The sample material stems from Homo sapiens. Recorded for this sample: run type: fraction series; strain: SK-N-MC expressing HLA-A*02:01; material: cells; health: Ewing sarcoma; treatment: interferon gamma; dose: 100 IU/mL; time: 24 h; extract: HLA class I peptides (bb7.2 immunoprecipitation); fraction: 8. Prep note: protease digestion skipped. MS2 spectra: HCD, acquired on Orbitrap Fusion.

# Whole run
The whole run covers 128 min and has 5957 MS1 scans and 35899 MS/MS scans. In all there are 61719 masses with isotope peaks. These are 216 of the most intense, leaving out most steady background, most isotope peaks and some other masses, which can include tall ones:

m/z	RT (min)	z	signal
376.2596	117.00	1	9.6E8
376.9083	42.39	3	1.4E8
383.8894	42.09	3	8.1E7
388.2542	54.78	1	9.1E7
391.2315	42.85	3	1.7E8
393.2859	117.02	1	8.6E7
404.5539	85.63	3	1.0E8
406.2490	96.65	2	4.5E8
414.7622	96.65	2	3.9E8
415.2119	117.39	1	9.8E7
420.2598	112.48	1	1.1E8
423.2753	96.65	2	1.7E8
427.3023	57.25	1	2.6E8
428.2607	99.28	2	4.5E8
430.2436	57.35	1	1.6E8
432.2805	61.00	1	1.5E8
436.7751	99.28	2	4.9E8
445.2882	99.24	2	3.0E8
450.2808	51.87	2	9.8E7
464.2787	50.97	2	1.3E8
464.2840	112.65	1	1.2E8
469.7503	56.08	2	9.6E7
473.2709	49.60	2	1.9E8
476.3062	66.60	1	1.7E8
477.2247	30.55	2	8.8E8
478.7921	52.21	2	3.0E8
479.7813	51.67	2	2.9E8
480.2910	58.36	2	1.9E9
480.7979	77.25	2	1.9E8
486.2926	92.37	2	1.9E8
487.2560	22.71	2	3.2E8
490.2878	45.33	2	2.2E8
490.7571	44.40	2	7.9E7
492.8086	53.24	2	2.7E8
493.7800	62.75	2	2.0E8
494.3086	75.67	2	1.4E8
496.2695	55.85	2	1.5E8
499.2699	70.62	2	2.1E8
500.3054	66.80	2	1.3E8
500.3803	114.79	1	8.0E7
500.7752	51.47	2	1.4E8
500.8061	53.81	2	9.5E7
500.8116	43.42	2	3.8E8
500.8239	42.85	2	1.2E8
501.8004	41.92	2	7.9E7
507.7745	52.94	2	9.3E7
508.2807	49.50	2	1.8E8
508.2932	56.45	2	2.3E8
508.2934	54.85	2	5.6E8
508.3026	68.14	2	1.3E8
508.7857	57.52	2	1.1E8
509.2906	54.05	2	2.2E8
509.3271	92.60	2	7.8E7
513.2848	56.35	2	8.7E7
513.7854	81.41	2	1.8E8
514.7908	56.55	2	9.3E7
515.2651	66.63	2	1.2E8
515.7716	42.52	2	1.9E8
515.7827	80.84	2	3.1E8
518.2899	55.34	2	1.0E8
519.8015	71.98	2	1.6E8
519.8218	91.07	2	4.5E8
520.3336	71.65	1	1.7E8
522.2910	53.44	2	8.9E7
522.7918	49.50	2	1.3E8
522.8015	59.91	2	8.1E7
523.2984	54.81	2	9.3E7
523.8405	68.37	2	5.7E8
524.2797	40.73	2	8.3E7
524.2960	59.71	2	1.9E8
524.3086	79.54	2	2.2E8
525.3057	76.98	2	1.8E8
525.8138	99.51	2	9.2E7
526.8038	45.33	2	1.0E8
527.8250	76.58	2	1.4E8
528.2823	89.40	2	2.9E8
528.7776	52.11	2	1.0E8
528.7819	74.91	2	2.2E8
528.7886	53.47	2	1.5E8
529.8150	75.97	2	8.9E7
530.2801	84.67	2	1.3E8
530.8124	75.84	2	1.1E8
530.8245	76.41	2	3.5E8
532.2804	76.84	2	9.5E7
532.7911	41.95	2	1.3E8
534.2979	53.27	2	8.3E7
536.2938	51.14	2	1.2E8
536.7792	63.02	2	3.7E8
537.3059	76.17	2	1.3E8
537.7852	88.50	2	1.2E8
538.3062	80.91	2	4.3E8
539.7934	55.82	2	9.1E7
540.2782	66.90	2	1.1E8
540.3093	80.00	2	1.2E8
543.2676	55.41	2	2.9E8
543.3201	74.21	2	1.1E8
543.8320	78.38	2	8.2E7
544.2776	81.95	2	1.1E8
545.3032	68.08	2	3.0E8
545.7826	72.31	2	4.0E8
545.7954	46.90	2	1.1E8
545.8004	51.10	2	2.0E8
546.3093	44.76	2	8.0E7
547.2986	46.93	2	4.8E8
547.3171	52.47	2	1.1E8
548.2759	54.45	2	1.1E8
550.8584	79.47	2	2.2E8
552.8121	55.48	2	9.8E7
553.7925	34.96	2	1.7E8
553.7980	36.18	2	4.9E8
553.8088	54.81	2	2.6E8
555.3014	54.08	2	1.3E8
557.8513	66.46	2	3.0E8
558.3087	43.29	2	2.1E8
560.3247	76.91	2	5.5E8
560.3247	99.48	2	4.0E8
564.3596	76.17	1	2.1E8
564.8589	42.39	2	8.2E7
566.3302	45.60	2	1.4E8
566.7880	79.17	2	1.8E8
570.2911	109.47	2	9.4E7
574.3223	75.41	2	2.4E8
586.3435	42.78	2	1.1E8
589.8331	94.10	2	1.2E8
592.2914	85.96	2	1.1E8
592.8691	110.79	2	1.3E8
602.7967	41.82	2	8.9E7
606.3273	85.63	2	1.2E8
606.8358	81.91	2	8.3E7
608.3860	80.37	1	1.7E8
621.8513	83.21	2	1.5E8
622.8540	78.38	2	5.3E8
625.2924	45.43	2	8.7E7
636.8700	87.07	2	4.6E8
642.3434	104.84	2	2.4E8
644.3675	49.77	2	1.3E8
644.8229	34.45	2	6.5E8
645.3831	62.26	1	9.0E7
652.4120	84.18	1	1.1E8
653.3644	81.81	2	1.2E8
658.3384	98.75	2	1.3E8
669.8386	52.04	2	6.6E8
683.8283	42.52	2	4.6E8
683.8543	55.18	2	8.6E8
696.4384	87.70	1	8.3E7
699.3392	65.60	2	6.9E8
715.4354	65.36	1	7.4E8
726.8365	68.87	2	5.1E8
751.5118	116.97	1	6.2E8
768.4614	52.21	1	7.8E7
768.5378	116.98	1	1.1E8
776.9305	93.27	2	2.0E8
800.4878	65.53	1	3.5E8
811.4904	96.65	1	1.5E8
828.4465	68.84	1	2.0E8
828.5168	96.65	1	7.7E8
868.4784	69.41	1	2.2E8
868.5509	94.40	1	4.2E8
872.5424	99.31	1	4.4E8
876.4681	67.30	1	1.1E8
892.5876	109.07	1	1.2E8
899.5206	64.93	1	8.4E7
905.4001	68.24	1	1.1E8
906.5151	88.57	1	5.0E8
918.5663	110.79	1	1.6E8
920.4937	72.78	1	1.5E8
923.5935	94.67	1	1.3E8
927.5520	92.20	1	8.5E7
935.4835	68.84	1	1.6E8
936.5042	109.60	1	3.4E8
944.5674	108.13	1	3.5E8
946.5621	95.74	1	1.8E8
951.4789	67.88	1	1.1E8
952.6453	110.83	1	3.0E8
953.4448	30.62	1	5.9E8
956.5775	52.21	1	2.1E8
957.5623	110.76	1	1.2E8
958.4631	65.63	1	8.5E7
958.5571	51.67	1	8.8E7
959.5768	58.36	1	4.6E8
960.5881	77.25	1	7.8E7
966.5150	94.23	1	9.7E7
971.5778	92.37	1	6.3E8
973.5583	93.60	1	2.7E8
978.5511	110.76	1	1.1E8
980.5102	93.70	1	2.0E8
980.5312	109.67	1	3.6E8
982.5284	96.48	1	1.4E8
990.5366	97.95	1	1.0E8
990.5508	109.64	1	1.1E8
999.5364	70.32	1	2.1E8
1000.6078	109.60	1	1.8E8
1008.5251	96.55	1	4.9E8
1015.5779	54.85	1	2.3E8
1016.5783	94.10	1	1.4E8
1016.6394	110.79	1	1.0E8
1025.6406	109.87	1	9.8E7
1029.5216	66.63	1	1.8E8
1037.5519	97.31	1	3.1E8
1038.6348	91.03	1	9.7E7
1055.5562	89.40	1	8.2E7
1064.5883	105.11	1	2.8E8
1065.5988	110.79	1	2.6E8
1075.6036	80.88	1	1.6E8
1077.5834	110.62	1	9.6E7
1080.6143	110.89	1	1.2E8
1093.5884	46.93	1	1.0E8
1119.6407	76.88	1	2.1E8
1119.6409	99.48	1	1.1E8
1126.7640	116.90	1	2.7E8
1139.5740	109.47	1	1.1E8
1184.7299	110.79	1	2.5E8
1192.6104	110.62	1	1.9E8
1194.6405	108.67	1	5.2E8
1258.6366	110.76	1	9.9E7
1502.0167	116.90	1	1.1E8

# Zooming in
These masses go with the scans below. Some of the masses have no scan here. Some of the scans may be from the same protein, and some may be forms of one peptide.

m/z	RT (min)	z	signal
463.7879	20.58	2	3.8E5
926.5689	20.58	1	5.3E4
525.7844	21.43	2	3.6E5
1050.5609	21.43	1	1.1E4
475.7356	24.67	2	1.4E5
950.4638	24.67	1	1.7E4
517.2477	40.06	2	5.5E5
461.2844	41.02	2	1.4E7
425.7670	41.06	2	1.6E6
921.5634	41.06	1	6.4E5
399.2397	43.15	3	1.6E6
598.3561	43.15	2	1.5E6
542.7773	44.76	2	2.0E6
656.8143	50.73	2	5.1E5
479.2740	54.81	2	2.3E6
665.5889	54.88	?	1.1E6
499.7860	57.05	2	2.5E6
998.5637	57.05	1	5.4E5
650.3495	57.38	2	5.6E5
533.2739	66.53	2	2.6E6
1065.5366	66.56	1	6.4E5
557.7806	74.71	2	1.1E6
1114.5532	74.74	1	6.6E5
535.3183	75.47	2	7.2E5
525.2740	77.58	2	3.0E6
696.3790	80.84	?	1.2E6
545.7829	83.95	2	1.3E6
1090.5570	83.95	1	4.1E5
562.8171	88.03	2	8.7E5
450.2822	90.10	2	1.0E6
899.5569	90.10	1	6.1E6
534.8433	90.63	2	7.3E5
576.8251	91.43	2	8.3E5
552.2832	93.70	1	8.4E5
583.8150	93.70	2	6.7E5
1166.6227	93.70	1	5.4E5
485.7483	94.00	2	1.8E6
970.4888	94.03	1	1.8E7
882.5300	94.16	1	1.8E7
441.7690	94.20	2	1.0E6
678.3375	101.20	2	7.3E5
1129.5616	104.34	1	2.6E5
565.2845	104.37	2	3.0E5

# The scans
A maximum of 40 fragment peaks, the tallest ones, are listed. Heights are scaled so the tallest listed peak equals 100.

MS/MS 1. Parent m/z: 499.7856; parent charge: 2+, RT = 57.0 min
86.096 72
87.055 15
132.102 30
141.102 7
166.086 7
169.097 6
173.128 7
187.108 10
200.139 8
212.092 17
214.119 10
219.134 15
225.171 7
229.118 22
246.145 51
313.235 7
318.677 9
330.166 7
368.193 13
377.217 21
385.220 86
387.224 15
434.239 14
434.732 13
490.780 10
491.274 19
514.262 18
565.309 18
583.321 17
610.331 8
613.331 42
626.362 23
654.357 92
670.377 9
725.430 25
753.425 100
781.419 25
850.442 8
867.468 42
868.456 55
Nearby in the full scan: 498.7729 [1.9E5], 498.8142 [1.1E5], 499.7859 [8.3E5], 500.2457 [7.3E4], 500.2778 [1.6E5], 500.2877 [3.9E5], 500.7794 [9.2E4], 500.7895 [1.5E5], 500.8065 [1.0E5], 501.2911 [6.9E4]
Candidates:
1) RLDPTAVNI [99%]
Protein: Zinc finger protein ZFAT (ZFAT, Q9P243)
Fragment assignments:
mz,ion
86.10,imm(L/I)
87.06,imm(N)
132.10,y1
214.12,internal VN
229.12,y2-17
246.15,y2
318.68,b6-18^2
368.19,b3-17
377.22,b7^2
385.22,b3
434.24,b8^2
490.78,precursor-18^2
491.27,precursor-17^2
565.31,b5-18
583.32,b5
626.36,a6
654.36,b6
725.43,a7
753.43,b7
850.44,b8-17
867.47,b8

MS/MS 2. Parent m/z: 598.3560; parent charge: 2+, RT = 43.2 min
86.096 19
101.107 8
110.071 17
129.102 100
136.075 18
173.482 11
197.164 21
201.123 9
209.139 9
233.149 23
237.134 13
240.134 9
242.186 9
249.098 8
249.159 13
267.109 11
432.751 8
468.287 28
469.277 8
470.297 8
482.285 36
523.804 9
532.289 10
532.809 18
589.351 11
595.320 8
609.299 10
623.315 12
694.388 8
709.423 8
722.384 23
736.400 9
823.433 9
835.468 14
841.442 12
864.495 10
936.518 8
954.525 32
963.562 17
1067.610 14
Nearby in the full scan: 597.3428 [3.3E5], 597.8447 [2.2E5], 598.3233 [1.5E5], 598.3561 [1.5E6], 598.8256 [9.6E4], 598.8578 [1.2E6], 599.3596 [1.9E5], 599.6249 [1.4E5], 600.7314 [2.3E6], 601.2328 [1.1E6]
Candidates:
1) KLLDKEHVTL [99%]
Protein: Serine/threonine-protein phosphatase 6 regulatory subunit 2 (PPP6R2, O75170)
Fragment assignments:
mz,ion
86.10,imm(L/I)
101.11,a1
110.07,imm(H)
201.12,internal VT
209.14,internal HV-28
233.15,y2
237.13,internal HV
242.19,b2
249.10,internal EH-18
267.11,internal EH
432.75,b7^2
469.28,y4
470.30,b4
482.29,b8^2
523.80,b9-18^2
532.81,b9^2
589.35,precursor-18^2
709.42,b6-18
823.43,y7-18
841.44,y7
864.50,b7
936.52,y8-18
954.53,y8
963.56,b8
1067.61,y9

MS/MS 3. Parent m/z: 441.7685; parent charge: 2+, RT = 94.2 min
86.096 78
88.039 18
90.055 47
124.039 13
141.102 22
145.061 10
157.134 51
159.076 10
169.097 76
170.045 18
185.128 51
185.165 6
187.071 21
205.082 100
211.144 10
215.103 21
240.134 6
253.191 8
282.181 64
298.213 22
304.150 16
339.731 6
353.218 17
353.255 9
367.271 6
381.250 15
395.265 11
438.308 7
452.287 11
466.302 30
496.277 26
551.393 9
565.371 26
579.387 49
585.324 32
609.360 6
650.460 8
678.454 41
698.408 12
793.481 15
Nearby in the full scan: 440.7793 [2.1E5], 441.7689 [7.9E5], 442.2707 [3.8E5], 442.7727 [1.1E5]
Candidates:
1) ALLPALVDA [99%]
Protein: AP-5 complex subunit zeta-1 (AP5Z1, O43299)
Fragment assignments:
mz,ion
86.10,imm(L/I)
88.04,imm(D)
90.06,y1
141.10,internal PA-28
157.13,a2
169.10,internal PA
185.13,b2
187.07,y2-18
205.08,y2
211.14,internal LP
215.10,internal VD
282.18,internal LPA
298.21,b3
304.15,y3
367.27,a4
381.25,internal PALV
395.27,b4
438.31,a5
466.30,b5
496.28,internal PALVD
551.39,a6
579.39,b6
585.32,y6
650.46,a7
678.45,b7
698.41,y7
793.48,b8

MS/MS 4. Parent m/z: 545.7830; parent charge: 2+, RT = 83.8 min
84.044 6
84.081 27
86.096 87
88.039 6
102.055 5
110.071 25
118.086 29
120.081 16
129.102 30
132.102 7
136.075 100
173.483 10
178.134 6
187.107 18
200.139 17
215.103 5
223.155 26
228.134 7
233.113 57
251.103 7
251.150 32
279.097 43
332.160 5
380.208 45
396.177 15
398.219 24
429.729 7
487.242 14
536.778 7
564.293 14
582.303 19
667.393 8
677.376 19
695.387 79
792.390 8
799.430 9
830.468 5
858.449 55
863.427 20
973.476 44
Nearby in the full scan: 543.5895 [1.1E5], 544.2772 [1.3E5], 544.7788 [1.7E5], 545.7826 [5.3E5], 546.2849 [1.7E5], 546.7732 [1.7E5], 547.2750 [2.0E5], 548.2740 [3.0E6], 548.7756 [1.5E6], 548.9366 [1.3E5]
Candidates:
1) HIFPSIYDV [99%]
Protein: Solute carrier family 35 member G2 (SLC35G2, Q8TBE7)
Fragment assignments:
mz,ion
86.10,imm(L/I)
88.04,imm(D)
110.07,imm(H)
118.09,y1
120.08,imm(F)
136.08,imm(Y)
215.10,y2-18
223.16,a2
233.11,y2
251.10,internal YD-28
251.15,b2
279.10,internal YD
332.16,internal FPS
380.21,b3-18
396.18,y3
398.22,b3
429.73,b7^2
487.24,b8^2
536.78,precursor-18^2
564.29,b5-18
582.30,b5
667.39,a6
677.38,b6-18
695.39,b6
858.45,b7
973.48,b8

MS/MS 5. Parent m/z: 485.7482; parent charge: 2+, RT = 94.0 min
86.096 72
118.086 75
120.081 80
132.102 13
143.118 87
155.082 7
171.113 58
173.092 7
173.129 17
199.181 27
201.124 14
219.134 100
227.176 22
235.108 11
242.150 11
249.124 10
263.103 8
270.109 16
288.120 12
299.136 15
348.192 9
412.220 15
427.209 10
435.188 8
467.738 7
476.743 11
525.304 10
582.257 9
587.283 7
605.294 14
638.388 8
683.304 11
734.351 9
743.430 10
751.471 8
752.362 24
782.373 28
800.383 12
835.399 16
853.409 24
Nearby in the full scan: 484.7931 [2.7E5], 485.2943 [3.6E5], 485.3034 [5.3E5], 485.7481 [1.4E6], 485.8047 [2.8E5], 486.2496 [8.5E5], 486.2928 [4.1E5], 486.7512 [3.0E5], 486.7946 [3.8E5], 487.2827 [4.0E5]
Candidates:
1) AVATDFFTV [99%]
Protein: AP-5 complex subunit zeta-1 (AP5Z1, O43299)
Fragment assignments:
mz,ion
118.09,y1
120.08,imm(F)
143.12,a2
155.08,internal AT-18
171.11,b2
173.09,internal AT
201.12,y2-18
219.13,y2
235.11,internal DF-28
242.15,b3
249.12,internal FT
263.10,internal DF
270.11,internal ATD-18
288.12,internal ATD
348.19,y3-18
435.19,internal ATDF
476.74,precursor-18^2
587.28,b6-18
605.29,b6
734.35,b7-18
752.36,b7
782.37,y7-18
800.38,y7
835.40,b8-18
853.41,b8

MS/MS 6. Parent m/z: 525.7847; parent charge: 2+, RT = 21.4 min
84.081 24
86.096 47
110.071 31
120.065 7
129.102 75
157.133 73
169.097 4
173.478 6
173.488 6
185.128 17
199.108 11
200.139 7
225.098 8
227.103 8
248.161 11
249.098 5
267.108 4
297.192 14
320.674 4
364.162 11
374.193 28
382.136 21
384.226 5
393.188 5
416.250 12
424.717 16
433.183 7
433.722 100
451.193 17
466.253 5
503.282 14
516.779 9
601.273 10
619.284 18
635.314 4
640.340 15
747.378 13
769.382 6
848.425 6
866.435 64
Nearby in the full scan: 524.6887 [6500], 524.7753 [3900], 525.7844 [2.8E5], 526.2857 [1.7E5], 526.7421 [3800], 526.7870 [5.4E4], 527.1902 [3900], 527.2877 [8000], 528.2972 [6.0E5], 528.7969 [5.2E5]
Candidates:
1) ALPEHSPAKT [99%]
Protein: MAPK-interacting and spindle-stabilizing protein-like (MAPK1IP1L, Q8NDC0)
Fragment assignments:
mz,ion
84.08,imm(K-17)
86.10,imm(L/I)
110.07,imm(H)
120.07,y1
157.13,a2
169.10,internal PA
185.13,b2
199.11,internal PE-28
200.14,internal AK
225.10,internal HS
227.10,internal PE
248.16,y2
249.10,internal EH-18
267.11,internal EH
297.19,internal PAK
320.67,y6^2
364.16,internal PEH
384.23,internal SPAK
393.19,internal HSPA
416.25,y4
424.72,y8-18^2
433.72,y8^2
451.19,internal PEHS
466.25,b9^2
503.28,y5
516.78,precursor-18^2
619.28,internal PEHSPA
635.31,b6
640.34,y6
769.38,y7
848.43,y8-18
866.44,y8

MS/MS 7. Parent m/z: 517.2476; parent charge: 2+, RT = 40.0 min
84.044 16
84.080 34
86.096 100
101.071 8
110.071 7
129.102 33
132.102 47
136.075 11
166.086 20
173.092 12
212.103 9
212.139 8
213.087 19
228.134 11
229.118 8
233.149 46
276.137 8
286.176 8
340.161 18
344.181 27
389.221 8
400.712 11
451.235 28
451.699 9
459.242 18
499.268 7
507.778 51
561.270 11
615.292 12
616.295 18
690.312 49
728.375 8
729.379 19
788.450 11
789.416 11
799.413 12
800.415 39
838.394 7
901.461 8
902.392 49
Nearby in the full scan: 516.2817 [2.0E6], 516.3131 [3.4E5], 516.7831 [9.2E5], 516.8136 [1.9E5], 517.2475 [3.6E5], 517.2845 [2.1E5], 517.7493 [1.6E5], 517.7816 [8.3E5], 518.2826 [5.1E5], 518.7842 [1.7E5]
Candidates:
1) KLM(+15.99)GDEPDL [99%]
Protein: Ubiquitin carboxyl-terminal hydrolase 9X (USP9X, Q93008) (or a close relative)
Fragment assignments:
mz,ion
84.04,imm(E-18)
84.08,imm(K-17)
86.10,imm(L/I)
132.10,y1
229.12,y2-18
344.18,y3
389.22,b3
451.70,b8^2
561.27,b5
690.31,b6
838.39,b8-64
902.39,b8

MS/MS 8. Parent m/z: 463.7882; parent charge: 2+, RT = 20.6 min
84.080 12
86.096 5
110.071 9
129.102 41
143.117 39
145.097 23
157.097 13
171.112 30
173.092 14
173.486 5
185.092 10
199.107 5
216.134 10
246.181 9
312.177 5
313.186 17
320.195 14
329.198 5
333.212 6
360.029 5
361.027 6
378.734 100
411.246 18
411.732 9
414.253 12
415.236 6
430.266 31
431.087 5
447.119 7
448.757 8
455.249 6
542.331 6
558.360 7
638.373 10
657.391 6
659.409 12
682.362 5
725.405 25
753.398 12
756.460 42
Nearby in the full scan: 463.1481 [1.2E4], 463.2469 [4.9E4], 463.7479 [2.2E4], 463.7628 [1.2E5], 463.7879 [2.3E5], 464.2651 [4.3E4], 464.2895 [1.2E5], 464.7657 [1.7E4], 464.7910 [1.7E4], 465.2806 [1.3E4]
Candidates:
1) VAPTKPSKV [99%]
Protein: Filamin-A (FLNA, P21333)
Fragment assignments:
mz,ion
84.08,imm(K-17)
143.12,a2
157.10,internal PS-28
171.11,b2
185.09,internal PS
199.11,internal PT
216.13,internal SK
246.18,y2
313.19,internal KPS
333.21,y3
378.73,y7^2
414.25,y8^2
430.27,y4
558.36,y5
659.41,y6
756.46,y7

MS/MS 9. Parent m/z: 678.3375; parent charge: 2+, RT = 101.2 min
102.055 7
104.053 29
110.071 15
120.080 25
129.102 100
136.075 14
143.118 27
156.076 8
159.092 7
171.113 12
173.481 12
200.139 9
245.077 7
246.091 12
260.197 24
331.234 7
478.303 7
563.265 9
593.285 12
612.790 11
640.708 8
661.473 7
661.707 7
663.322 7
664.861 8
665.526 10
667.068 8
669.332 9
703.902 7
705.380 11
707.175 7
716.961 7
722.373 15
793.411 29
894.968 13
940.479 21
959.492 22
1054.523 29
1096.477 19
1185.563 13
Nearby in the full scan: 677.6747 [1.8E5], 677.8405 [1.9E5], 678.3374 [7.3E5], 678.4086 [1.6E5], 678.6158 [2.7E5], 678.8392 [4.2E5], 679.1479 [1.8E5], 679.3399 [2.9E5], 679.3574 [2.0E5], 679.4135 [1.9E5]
Candidates:
1) GLMNFADEFAKL [99%]
Protein: CBY1-interacting BAR domain-containing protein 1 (CIBAR1, A1XBS5)
Fragment assignments:
mz,ion
102.06,imm(E)
104.05,imm(M)
120.08,imm(F)
143.12,a2
171.11,b2
200.14,internal AK
245.08,internal DE
246.09,internal MN
260.20,y2
331.23,y3
478.30,y4
563.27,b5
593.29,y10^2
612.79,b11^2
669.33,precursor-18^2
722.37,y6
793.41,y7
940.48,y8
1054.52,y9
1096.48,b10
1185.56,y10

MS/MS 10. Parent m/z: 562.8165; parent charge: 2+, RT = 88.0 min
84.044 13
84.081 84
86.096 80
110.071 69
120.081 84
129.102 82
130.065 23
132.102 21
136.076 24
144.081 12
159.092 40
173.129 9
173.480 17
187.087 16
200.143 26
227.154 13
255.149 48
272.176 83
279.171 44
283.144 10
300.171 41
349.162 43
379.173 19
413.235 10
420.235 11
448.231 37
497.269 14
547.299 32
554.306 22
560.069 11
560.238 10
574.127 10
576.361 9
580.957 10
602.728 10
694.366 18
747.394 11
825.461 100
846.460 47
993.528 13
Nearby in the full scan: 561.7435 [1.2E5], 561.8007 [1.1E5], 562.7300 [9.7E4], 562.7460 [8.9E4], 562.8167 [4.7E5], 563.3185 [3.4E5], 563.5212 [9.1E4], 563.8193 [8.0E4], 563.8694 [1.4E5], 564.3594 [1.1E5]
Candidates:
1) WLPNHVVFL [95%]
Protein: Nuclear pore complex protein Nup88 (NUP88, Q99567)
Fragment assignments:
mz,ion
86.10,imm(L/I)
110.07,imm(H)
120.08,imm(F)
132.10,y1
159.09,imm(W)
272.18,a2
279.17,y2
300.17,b2
349.16,internal PNH
413.24,y7^2
448.23,internal PNHV
497.27,b8^2
547.30,internal PNHVV
554.31,precursor-17^2
694.37,internal PNHVVF
747.39,b6
825.46,y7
846.46,b7
993.53,b8

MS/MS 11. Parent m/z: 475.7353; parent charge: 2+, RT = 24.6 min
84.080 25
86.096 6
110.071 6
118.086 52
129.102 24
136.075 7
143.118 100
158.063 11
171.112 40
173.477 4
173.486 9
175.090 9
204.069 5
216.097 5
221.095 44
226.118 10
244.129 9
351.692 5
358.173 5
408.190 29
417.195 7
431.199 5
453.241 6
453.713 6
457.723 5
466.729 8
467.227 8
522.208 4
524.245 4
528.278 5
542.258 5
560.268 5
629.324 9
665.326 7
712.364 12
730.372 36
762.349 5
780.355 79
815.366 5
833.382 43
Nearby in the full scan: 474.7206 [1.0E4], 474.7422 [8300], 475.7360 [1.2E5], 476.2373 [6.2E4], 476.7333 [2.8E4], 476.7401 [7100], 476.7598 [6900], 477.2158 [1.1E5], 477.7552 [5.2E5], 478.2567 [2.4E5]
Candidates:
1) AVDKNTTCV [99%]
Protein: Protein fem-1 homolog C (FEM1C, Q96JP0)
Fragment assignments:
mz,ion
84.08,imm(K-17)
118.09,y1
143.12,a2
171.11,b2
216.10,internal NT
221.10,y2
244.13,internal DK
358.17,internal DKN
408.19,b8-18^2
417.20,b8^2
466.73,precursor-18^2
467.23,precursor-18^2 iso1
528.28,b5
629.32,b6
665.33,y6
712.36,b7-18
730.37,b7
762.35,y7-18
780.36,y7
815.37,b8-18
833.38,b8

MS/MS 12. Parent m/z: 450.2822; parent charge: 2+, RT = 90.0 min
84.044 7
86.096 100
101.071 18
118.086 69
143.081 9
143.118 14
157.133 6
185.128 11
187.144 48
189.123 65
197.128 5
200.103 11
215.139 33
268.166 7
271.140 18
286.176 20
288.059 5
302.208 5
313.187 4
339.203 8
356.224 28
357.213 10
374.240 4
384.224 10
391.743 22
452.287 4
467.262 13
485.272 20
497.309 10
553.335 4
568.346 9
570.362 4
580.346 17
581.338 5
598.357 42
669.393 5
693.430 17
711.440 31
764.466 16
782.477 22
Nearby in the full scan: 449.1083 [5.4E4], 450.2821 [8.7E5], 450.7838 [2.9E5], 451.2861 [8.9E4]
Candidates:
1) TLAAQILAV [99%]
Protein: Transmembrane protein 101 (TMEM101, Q96IK0)
Fragment assignments:
mz,ion
84.04,imm(Q-17)
86.10,imm(L/I)
101.07,imm(Q)
118.09,y1
143.08,internal AA
157.13,internal LA-28
185.13,internal LA
187.14,a2
189.12,y2
197.13,b2-18
200.10,internal AQ
215.14,b2
268.17,b3-18
271.14,internal AAQ
286.18,b3
302.21,y3
313.19,internal AQI
339.20,b4-18
357.21,b4
384.22,internal LAAQ
467.26,b5-18
485.27,b5
570.36,a6
580.35,b6-18
598.36,b6
693.43,b7-18
711.44,b7
764.47,b8-18
782.48,b8

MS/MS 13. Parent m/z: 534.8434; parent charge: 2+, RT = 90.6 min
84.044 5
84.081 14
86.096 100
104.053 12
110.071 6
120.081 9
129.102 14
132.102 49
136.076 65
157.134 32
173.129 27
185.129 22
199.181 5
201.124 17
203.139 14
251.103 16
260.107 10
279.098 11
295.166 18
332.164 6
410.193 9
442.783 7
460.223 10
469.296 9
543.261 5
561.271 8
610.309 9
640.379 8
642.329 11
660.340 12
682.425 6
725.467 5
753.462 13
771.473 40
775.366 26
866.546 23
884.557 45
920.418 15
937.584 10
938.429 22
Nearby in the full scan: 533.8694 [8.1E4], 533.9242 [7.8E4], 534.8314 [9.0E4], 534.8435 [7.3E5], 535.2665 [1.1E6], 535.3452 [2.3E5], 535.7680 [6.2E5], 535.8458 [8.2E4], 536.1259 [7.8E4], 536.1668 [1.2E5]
Candidates:
1) ALLGERLLAL [99%]
Protein: Serum paraoxonase/arylesterase 2 (PON2, Q15165)
Fragment assignments:
mz,ion
84.04,imm(E-18)
86.10,imm(L/I)
132.10,y1
157.13,a2
185.13,b2
203.14,y2
442.78,y8^2
469.30,b9^2
640.38,b6
725.47,a7
753.46,b7
771.47,y7
866.55,b8
884.56,y8
937.58,b9
Apparently also in the isolation window: SLMQTVDYL/2 at m/z 535.27, with b2 201.12, y2 295.17, b3 332.16, y3 410.19, b4 460.22, b5 561.27, y5 610.31, b6 660.34, b7 775.37, b8 938.43

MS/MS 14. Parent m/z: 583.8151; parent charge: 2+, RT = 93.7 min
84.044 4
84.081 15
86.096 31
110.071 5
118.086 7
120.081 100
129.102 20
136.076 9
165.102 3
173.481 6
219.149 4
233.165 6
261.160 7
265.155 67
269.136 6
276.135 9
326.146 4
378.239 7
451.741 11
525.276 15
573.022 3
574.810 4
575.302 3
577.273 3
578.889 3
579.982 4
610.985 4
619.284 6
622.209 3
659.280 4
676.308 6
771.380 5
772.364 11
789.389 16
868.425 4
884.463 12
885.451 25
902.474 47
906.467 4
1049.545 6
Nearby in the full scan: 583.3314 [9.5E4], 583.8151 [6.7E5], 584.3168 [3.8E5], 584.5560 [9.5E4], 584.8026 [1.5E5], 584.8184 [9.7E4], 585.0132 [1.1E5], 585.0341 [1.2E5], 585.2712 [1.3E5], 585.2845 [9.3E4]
Candidates:
1) FQNTQGLIFV [98%]
Protein: ADP-ribosylation factor 3 (ARF3, P61204) (or a close relative)
Fragment assignments:
mz,ion
84.04,imm(Q-17)
86.10,imm(L/I)
118.09,y1
120.08,imm(F)
233.17,internal IF-28
261.16,internal IF
265.16,y2
276.14,b2
378.24,y3
574.81,precursor-18^2
575.30,precursor-17^2
619.28,b5
659.28,b6-17
676.31,b6
771.38,b7-18
772.36,b7-17
789.39,b7
884.46,b8-18
885.45,b8-17
902.47,b8
1049.55,b9

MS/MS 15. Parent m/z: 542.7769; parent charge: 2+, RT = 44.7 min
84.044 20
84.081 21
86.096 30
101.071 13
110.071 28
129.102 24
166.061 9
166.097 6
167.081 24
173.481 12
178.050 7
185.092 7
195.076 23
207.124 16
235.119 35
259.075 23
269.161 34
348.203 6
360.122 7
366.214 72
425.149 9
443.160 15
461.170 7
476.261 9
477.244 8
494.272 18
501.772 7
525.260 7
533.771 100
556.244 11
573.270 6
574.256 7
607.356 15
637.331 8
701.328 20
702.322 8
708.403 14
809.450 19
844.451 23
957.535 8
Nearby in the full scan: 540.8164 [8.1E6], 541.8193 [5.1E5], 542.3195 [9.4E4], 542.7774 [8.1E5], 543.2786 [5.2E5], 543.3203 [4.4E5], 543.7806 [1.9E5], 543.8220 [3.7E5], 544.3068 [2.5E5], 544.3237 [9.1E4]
Candidates:
1) QM(+15.99)TTLQPHL [99%]
Protein: Structure-specific endonuclease subunit EME1 (EME1, Q96AY2)
Fragment assignments:
mz,ion
84.04,imm(Q-17)
86.10,imm(L/I)
101.07,a1
110.07,imm(H)
207.12,internal PH-28
235.12,internal PH
259.08,b2-17
269.16,y2
348.20,y3-18
360.12,b3-17
366.21,y3
461.17,b4-17
476.26,y4-18
477.24,y4-17
494.27,y4
533.77,precursor-18^2
573.27,b5-18
574.26,b5-17
607.36,y5
701.33,b6-18
708.40,y6
809.45,y7

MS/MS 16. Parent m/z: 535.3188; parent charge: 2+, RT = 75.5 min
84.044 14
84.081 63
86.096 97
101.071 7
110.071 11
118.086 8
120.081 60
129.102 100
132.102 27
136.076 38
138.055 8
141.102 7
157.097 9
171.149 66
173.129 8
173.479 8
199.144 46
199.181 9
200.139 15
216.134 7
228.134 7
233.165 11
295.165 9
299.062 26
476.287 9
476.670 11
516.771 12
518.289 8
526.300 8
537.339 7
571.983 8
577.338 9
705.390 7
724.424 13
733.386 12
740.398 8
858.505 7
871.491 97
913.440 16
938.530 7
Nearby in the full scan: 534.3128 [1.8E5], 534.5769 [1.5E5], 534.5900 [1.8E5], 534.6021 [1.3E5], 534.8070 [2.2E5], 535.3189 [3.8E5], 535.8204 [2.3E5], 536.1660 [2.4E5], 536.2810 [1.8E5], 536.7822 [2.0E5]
Candidates:
1) VVFSKLTYL [98%]
Protein: Rab GTPase-activating protein 1 (RABGAP1, Q9Y3P9)
Fragment assignments:
mz,ion
84.08,imm(K-17)
86.10,imm(L/I)
120.08,imm(F)
132.10,y1
136.08,imm(Y)
171.15,a2
199.14,b2
216.13,internal SK
295.17,y2
476.29,internal FSKL
724.42,y6
871.49,y7
938.53,b8

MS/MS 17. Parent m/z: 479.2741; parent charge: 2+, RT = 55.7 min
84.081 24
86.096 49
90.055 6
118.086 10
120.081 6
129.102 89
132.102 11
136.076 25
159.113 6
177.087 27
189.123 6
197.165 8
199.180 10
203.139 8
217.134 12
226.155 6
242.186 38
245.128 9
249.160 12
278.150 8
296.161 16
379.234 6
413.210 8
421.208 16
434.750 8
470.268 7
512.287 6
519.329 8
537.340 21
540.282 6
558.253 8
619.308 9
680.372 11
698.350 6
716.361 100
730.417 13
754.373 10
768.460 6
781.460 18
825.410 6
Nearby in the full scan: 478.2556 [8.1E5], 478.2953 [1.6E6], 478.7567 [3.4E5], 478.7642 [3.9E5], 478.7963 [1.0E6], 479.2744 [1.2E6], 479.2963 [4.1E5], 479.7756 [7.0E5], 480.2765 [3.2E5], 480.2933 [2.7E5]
Candidates:
1) KIPPTPFSA [99%]
Protein: U1 small nuclear ribonucleoprotein C (SNRPC, P09234)
Fragment assignments:
mz,ion
84.08,imm(K-17)
86.10,imm(L/I)
90.06,y1
120.08,imm(F)
177.09,y2
217.13,internal PF-28
242.19,b2
245.13,internal PF
278.15,internal PPT-18
296.16,internal PPT
421.21,y4
434.75,b8^2
470.27,precursor-18^2
519.33,b5-18
537.34,b5
540.28,internal PPTPF
619.31,y6
698.35,y7-18
716.36,y7
781.46,b7

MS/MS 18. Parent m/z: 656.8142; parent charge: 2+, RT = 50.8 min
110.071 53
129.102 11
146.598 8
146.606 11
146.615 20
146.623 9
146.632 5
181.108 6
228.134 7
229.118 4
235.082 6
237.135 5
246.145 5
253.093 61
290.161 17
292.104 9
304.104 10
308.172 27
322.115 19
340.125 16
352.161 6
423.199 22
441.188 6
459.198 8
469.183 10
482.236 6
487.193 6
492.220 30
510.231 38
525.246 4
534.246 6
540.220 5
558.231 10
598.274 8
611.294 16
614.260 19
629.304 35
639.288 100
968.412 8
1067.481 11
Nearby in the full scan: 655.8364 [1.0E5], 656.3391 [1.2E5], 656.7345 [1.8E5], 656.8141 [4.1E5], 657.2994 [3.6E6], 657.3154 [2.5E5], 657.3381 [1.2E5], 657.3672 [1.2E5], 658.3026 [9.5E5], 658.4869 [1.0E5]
Candidates:
1) HM(+15.99)SELPEQVQV [90%]
Protein: Zinc finger protein 131 (ZNF131, P52739)
Fragment assignments:
mz,ion
110.07,imm(H)
228.13,y2-18
229.12,y2-17
246.15,y2
534.25,b9^2
598.27,b10^2
614.26,b5
968.41,b8
1067.48,b9

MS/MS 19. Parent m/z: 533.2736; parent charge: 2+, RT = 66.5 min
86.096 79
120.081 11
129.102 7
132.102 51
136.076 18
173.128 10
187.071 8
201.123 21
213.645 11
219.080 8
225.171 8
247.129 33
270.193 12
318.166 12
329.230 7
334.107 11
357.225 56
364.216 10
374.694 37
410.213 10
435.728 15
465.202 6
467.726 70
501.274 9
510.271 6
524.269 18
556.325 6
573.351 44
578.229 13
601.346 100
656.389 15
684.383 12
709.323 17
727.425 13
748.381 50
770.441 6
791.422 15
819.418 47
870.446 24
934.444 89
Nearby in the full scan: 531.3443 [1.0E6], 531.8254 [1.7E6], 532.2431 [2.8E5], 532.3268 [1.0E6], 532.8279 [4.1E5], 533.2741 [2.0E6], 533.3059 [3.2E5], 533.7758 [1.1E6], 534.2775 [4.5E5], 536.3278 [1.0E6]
Candidates:
1) RLSPFM(+15.99)ADI [99%]
Protein: Filamin-A (FLNA, P21333)
Fragment assignments:
mz,ion
86.10,imm(L/I)
120.08,imm(F)
132.10,y1
173.13,internal LS-28
187.07,internal AD
201.12,internal LS
219.08,internal M(+15.99)A
247.13,y2
270.19,b2
318.17,y3
329.23,a3
334.11,internal M(+15.99)AD
357.23,b3
374.69,b6^2
410.21,b7^2
465.20,y4
467.73,b8^2
501.27,precursor-64^2
524.27,precursor-18^2
573.35,a5
578.23,internal PFM(+15.99)AD
601.35,b5
684.38,b6-64
709.32,y6
748.38,b6
791.42,a7
819.42,b7
870.45,b8-64
934.44,b8

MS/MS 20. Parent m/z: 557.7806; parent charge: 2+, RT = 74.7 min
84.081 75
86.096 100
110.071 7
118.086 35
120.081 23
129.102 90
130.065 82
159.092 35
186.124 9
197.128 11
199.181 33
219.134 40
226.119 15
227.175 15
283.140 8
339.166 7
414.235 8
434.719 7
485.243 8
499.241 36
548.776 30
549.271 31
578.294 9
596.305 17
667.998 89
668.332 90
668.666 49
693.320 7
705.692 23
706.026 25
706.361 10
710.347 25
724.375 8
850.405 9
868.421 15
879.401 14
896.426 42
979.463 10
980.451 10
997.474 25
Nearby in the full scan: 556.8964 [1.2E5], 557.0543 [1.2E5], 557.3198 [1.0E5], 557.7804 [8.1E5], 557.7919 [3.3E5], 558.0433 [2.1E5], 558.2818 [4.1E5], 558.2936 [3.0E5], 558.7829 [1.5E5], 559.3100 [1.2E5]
Candidates:
1) (-17.03)-QLNKENWTV [99%]
Protein: Chromatin assembly factor 1 subunit B (CHAF1B, Q13112)
Fragment assignments:
mz,ion
84.08,imm(K-17)
86.10,imm(L/I)
118.09,y1
159.09,imm(W)
197.13,a2
219.13,y2
339.17,b3
499.24,b8^2
548.78,precursor-18^2
549.27,precursor-17^2
578.29,b5-18
596.31,b5
693.32,b6-17
710.35,b6
879.40,b7-17
896.43,b7
979.46,b8-18
980.45,b8-17
997.47,b8

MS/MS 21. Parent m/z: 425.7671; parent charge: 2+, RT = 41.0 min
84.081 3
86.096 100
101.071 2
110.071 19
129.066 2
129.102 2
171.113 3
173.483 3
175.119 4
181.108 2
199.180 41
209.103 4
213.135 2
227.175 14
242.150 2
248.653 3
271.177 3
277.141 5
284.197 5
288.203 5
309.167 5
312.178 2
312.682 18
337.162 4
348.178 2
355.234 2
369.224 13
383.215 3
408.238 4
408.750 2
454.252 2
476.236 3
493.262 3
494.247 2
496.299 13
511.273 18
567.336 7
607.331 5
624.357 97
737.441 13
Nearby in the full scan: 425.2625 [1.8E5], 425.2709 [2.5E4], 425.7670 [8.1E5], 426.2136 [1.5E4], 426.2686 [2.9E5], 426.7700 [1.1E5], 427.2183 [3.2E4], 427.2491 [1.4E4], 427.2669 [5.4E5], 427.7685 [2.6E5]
Candidates:
1) LLGAAHRL [99%]
Protein: 2-hydroxyacyl-CoA lyase 2 (ILVBL, A1L0T0)
Fragment assignments:
mz,ion
86.10,imm(L/I)
101.07,internal GA-28
110.07,imm(H)
129.07,internal GA
171.11,internal LG
181.11,internal AH-28
199.18,a2
209.10,internal AH
227.18,b2
242.15,internal LGA
248.65,y4^2
271.18,y2-17
284.20,b3
288.20,y2
312.68,y6^2
337.16,internal GAAH
355.23,b4
369.22,y7^2
408.24,y3-17
496.30,y4
567.34,y5
607.33,y6-17
624.36,y6
737.44,y7

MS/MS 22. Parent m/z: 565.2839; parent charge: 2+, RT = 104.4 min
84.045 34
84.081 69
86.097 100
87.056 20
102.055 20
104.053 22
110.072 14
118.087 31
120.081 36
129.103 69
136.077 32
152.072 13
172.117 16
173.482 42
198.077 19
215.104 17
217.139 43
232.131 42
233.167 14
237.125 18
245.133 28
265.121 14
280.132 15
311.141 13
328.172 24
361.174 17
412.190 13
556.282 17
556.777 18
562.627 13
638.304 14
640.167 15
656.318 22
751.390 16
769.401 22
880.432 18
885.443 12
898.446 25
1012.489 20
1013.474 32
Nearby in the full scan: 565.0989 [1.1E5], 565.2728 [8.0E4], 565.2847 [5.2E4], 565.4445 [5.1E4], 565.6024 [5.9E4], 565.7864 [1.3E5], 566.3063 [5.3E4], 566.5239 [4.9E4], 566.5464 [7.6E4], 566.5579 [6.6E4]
Candidates:
1) MIPAENIENV [85%]
Protein: Dynein axonemal heavy chain 10 (DNAH10, Q8IVF4)
Fragment assignments:
mz,ion
84.05,imm(E-18)
86.10,imm(L/I)
87.06,imm(N)
102.06,imm(E)
104.05,imm(M)
118.09,y1
215.10,y2-17
217.14,a2
232.13,y2
245.13,b2
361.17,y3
412.19,internal PAEN
556.28,precursor-18^2
556.78,precursor-17^2
638.30,b6-18
656.32,b6
751.39,b7-18
769.40,b7
880.43,b8-18
885.44,y8
898.45,b8
1012.49,b9

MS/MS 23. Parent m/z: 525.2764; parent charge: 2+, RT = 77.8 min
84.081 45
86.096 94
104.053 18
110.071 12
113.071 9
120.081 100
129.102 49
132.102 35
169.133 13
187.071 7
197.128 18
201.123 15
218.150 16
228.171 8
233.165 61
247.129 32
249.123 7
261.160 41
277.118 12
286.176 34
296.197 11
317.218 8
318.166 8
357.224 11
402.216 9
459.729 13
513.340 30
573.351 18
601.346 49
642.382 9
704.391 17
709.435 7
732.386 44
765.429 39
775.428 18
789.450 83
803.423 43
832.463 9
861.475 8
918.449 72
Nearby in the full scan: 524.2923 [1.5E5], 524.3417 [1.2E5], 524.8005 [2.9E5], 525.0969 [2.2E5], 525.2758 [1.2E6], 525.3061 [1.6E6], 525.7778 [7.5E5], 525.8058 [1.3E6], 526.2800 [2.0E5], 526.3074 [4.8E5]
Against scan 19, this peptide measures about 15.99 Da lighter. The peaks in common include scan 19's b3, b5, y1, y2 and y3. Moved by the same mass, divided by the ion's charge: scan 19's b6 to 732.39, b7 to 803.42, b7^2 to 402.22, b8 to 918.45, b8^2 to 459.73.
Candidates:
1) RLSPFMADI [99%]
Protein: Filamin-A (FLNA, P21333)
Fragment assignments:
mz,ion
86.10,imm(L/I)
104.05,imm(M)
120.08,imm(F)
132.10,y1
187.07,internal AD
201.12,internal LS
247.13,y2
318.17,y3
357.22,b3
402.22,b7^2
459.73,b8^2
573.35,a5
601.35,b5
704.39,a6
732.39,b6
775.43,a7
803.42,b7
918.45,b8
Apparently also in the isolation window: FLFEPVVKA/2 at m/z 525.31, with y2 218.15, b2 261.16, y3 317.22, y5 513.34, y6 642.38, y7 789.45, b7 832.46

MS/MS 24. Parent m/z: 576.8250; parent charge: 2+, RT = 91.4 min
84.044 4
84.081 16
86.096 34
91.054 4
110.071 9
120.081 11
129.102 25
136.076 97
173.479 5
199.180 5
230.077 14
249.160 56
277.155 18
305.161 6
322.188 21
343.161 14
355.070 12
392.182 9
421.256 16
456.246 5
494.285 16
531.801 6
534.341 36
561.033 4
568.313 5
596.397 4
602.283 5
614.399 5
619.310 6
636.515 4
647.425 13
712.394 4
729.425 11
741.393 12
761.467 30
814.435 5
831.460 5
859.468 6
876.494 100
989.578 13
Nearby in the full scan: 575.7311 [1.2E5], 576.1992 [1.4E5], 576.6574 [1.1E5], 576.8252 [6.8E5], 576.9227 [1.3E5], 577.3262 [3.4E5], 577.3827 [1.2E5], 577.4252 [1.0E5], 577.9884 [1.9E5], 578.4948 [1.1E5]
Candidates:
1) YLDNLLVRF [99%]
Protein: Phosphatidylinositol 4,5-bisphosphate 3-kinase catalytic subunit alpha isoform (PIK3CA, P42336)
Fragment assignments:
mz,ion
86.10,imm(L/I)
120.08,imm(F)
136.08,imm(Y)
230.08,internal DN
249.16,a2
277.16,b2
305.16,y2-17
322.19,y2
343.16,internal LDN
392.18,b3
421.26,y3
456.25,internal LDNL
494.29,b8^2
534.34,y4
568.31,precursor-17^2
602.28,b5-17
619.31,b5
647.43,y5
761.47,y6
814.44,b7-17
831.46,b7
859.47,y7-17
876.49,y7
989.58,y8

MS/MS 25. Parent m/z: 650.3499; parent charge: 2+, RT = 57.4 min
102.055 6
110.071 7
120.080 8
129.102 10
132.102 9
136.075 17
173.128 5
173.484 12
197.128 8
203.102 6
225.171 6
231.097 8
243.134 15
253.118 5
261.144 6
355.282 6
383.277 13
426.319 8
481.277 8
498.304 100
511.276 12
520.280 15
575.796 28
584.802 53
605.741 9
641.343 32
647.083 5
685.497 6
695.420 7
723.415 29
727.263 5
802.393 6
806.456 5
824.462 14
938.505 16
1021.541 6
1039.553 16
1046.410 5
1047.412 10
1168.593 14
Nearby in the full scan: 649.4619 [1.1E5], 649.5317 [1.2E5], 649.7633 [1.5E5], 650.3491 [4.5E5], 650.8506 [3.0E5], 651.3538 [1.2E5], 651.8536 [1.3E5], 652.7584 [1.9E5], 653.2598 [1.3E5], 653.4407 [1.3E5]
Candidates:
1) RLLDPQTNTEI [99%]
Protein: Rab GTPase-activating protein 1 (RABGAP1, Q9Y3P9)
Fragment assignments:
mz,ion
102.06,imm(E)
132.10,y1
203.10,internal TE-28
231.10,internal TE
243.13,y2-18
261.14,y2
355.28,a3
383.28,b3
481.28,b4-17
498.30,b4
511.28,b9-18^2
520.28,b9^2
575.80,b10-18^2
584.80,b10^2
641.34,precursor-18^2
695.42,a6
723.42,b6
802.39,y7
806.46,b7-18
824.46,b7
938.51,b8
1021.54,b9-18
1039.55,b9
1168.59,b10

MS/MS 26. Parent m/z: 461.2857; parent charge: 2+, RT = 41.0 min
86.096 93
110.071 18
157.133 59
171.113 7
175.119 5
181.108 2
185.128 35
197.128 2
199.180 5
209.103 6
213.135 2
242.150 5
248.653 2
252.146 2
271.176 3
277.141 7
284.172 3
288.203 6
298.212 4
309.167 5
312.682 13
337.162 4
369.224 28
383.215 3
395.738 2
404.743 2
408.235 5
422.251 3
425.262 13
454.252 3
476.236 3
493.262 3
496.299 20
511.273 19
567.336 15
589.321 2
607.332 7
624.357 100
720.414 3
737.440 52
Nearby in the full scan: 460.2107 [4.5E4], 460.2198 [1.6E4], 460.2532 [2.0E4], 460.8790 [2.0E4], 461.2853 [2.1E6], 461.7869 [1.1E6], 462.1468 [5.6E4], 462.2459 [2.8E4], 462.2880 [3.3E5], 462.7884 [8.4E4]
Compared with scan 21, the neutral mass is about 71.04 Da heavier. The peaks in common include scan 21's y2, y4, y4^2, y5, y6, y6^2, y7 and y7^2. Moved by the same mass: that scan's b2 to 298.21 (b3 here).
Candidates:
1) ALLGAAHRL [99%]
Protein: 2-hydroxyacyl-CoA lyase 2 (ILVBL, A1L0T0)
Fragment assignments:
mz,ion
86.10,imm(L/I)
110.07,imm(H)
157.13,a2
171.11,internal LG
181.11,internal AH-28
185.13,b2
209.10,internal AH
242.15,internal LGA
248.65,y4^2
271.18,y2-17
284.17,y5^2
288.20,y2
298.21,b3
312.68,y6^2
337.16,internal GAAH
369.22,y7^2
395.74,b8^2
408.24,y3-17
425.26,y3
496.30,y4
567.34,y5
607.33,y6-17
624.36,y6
720.41,y7-17
737.44,y7

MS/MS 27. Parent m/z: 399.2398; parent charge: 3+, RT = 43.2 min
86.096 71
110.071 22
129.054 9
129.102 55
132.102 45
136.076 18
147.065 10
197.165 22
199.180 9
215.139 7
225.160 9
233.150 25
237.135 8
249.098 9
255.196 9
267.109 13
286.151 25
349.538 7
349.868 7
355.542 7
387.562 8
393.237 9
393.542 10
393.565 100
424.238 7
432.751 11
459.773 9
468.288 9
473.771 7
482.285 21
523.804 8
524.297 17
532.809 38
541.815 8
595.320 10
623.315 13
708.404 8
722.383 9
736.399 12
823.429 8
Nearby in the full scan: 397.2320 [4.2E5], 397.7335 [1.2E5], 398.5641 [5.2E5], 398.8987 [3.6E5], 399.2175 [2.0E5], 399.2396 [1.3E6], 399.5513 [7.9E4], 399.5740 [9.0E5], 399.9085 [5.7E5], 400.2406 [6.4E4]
The same neutral mass as scan 2, at another charge and at about the same time. Shared peaks include scan 2's b7^2, b8^2, b9^2 and y2.
Candidates:
1) KLLDKEHVTL [90%]
Protein: Serine/threonine-protein phosphatase 6 regulatory subunit 2 (PPP6R2, O75170)
Fragment assignments:
mz,ion
86.10,imm(L/I)
110.07,imm(H)
132.10,y1
215.14,y2-18
225.16,b2-17
233.15,y2
237.14,internal HV
249.10,internal EH-18
267.11,internal EH
393.24,precursor-18^3
393.57,precursor-17^3
424.24,b7-17^2
432.75,b7^2
473.77,b8-17^2
482.29,b8^2
523.80,b9-18^2
524.30,b9-17^2
532.81,b9^2
708.40,y6-18
823.43,y7-18

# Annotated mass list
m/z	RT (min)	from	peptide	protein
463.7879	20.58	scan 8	VAPTKPSKV	FLNA
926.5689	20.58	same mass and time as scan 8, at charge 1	VAPTKPSKV	FLNA
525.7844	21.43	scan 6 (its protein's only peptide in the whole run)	ALPEHSPAKT	MAPK1IP1L (rests on one peptide)
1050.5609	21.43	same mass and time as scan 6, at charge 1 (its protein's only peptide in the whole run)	ALPEHSPAKT	MAPK1IP1L (rests on one peptide)
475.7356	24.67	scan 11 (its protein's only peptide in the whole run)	AVDKNTTCV	FEM1C (rests on one peptide)
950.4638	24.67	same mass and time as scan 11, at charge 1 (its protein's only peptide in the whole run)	AVDKNTTCV	FEM1C (rests on one peptide)
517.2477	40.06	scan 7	KLM(+15.99)GDEPDL	USP9X (or a close relative)
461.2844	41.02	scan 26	ALLGAAHRL	ILVBL
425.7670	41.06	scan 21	LLGAAHRL	ILVBL
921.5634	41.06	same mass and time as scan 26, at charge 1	ALLGAAHRL	ILVBL
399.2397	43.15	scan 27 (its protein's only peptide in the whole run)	KLLDKEHVTL	PPP6R2 (rests on one peptide)
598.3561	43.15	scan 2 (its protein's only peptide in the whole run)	KLLDKEHVTL	PPP6R2 (rests on one peptide)
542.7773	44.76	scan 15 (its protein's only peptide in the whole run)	QM(+15.99)TTLQPHL	EME1 (rests on one peptide)
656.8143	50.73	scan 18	HM(+15.99)SELPEQVQV	ZNF131
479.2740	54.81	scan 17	KIPPTPFSA	SNRPC
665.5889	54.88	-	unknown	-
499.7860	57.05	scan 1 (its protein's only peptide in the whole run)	RLDPTAVNI	ZFAT (rests on one peptide)
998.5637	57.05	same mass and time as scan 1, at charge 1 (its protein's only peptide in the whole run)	RLDPTAVNI	ZFAT (rests on one peptide)
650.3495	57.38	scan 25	RLLDPQTNTEI	RABGAP1
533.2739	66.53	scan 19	RLSPFM(+15.99)ADI	FLNA
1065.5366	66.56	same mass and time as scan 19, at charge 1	RLSPFM(+15.99)ADI	FLNA
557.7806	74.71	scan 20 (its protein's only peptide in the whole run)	(-17.03)-QLNKENWTV	CHAF1B (rests on one peptide)
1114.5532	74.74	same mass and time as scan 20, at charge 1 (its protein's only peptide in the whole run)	(-17.03)-QLNKENWTV	CHAF1B (rests on one peptide)
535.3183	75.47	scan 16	VVFSKLTYL	RABGAP1
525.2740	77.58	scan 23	RLSPFMADI	FLNA
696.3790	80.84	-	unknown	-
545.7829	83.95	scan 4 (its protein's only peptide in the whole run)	HIFPSIYDV	SLC35G2 (rests on one peptide)
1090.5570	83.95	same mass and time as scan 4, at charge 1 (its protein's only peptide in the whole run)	HIFPSIYDV	SLC35G2 (rests on one peptide)
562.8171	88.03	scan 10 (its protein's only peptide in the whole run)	WLPNHVVFL	NUP88 (rests on one peptide)
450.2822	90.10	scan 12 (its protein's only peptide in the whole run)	TLAAQILAV	TMEM101 (rests on one peptide)
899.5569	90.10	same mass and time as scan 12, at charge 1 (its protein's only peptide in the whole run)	TLAAQILAV	TMEM101 (rests on one peptide)
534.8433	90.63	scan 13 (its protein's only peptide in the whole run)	ALLGERLLAL	PON2 (rests on one peptide)
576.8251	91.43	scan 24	YLDNLLVRF	PIK3CA
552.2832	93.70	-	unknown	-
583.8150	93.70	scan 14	FQNTQGLIFV	ARF3 (or a close relative)
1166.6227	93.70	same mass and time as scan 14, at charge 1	FQNTQGLIFV	ARF3 (or a close relative)
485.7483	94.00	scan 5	AVATDFFTV	AP5Z1
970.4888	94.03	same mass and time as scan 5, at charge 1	AVATDFFTV	AP5Z1
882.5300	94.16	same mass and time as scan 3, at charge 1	ALLPALVDA	AP5Z1
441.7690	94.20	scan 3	ALLPALVDA	AP5Z1
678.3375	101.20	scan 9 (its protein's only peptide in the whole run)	GLMNFADEFAKL	CIBAR1 (rests on one peptide)
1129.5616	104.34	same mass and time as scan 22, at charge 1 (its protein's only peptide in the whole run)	MIPAENIENV	DNAH10 (rests on one peptide)
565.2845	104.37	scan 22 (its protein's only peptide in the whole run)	MIPAENIENV	DNAH10 (rests on one peptide)

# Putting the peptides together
- Scans 3 and 5: 2 peptides of AP-5 complex subunit zeta-1 (AP5Z1, O43299). These scans cover residues 217-225 and 452-460 of its 807 residues.
- Scans 8, 19 and 23: 2 peptides of Filamin-A (FLNA, P21333). These scans cover residues 655-663 and 1062-1070 of its 2647 residues.
- Scans 16 and 25: 2 peptides of Rab GTPase-activating protein 1 (RABGAP1, Q9Y3P9). These scans cover residues 145-153 and 197-207 of its 1069 residues.
- Scans 21 and 26: 2 peptides of 2-hydroxyacyl-CoA lyase 2 (ILVBL, A1L0T0). These scans cover residues 28-36 of its 632 residues.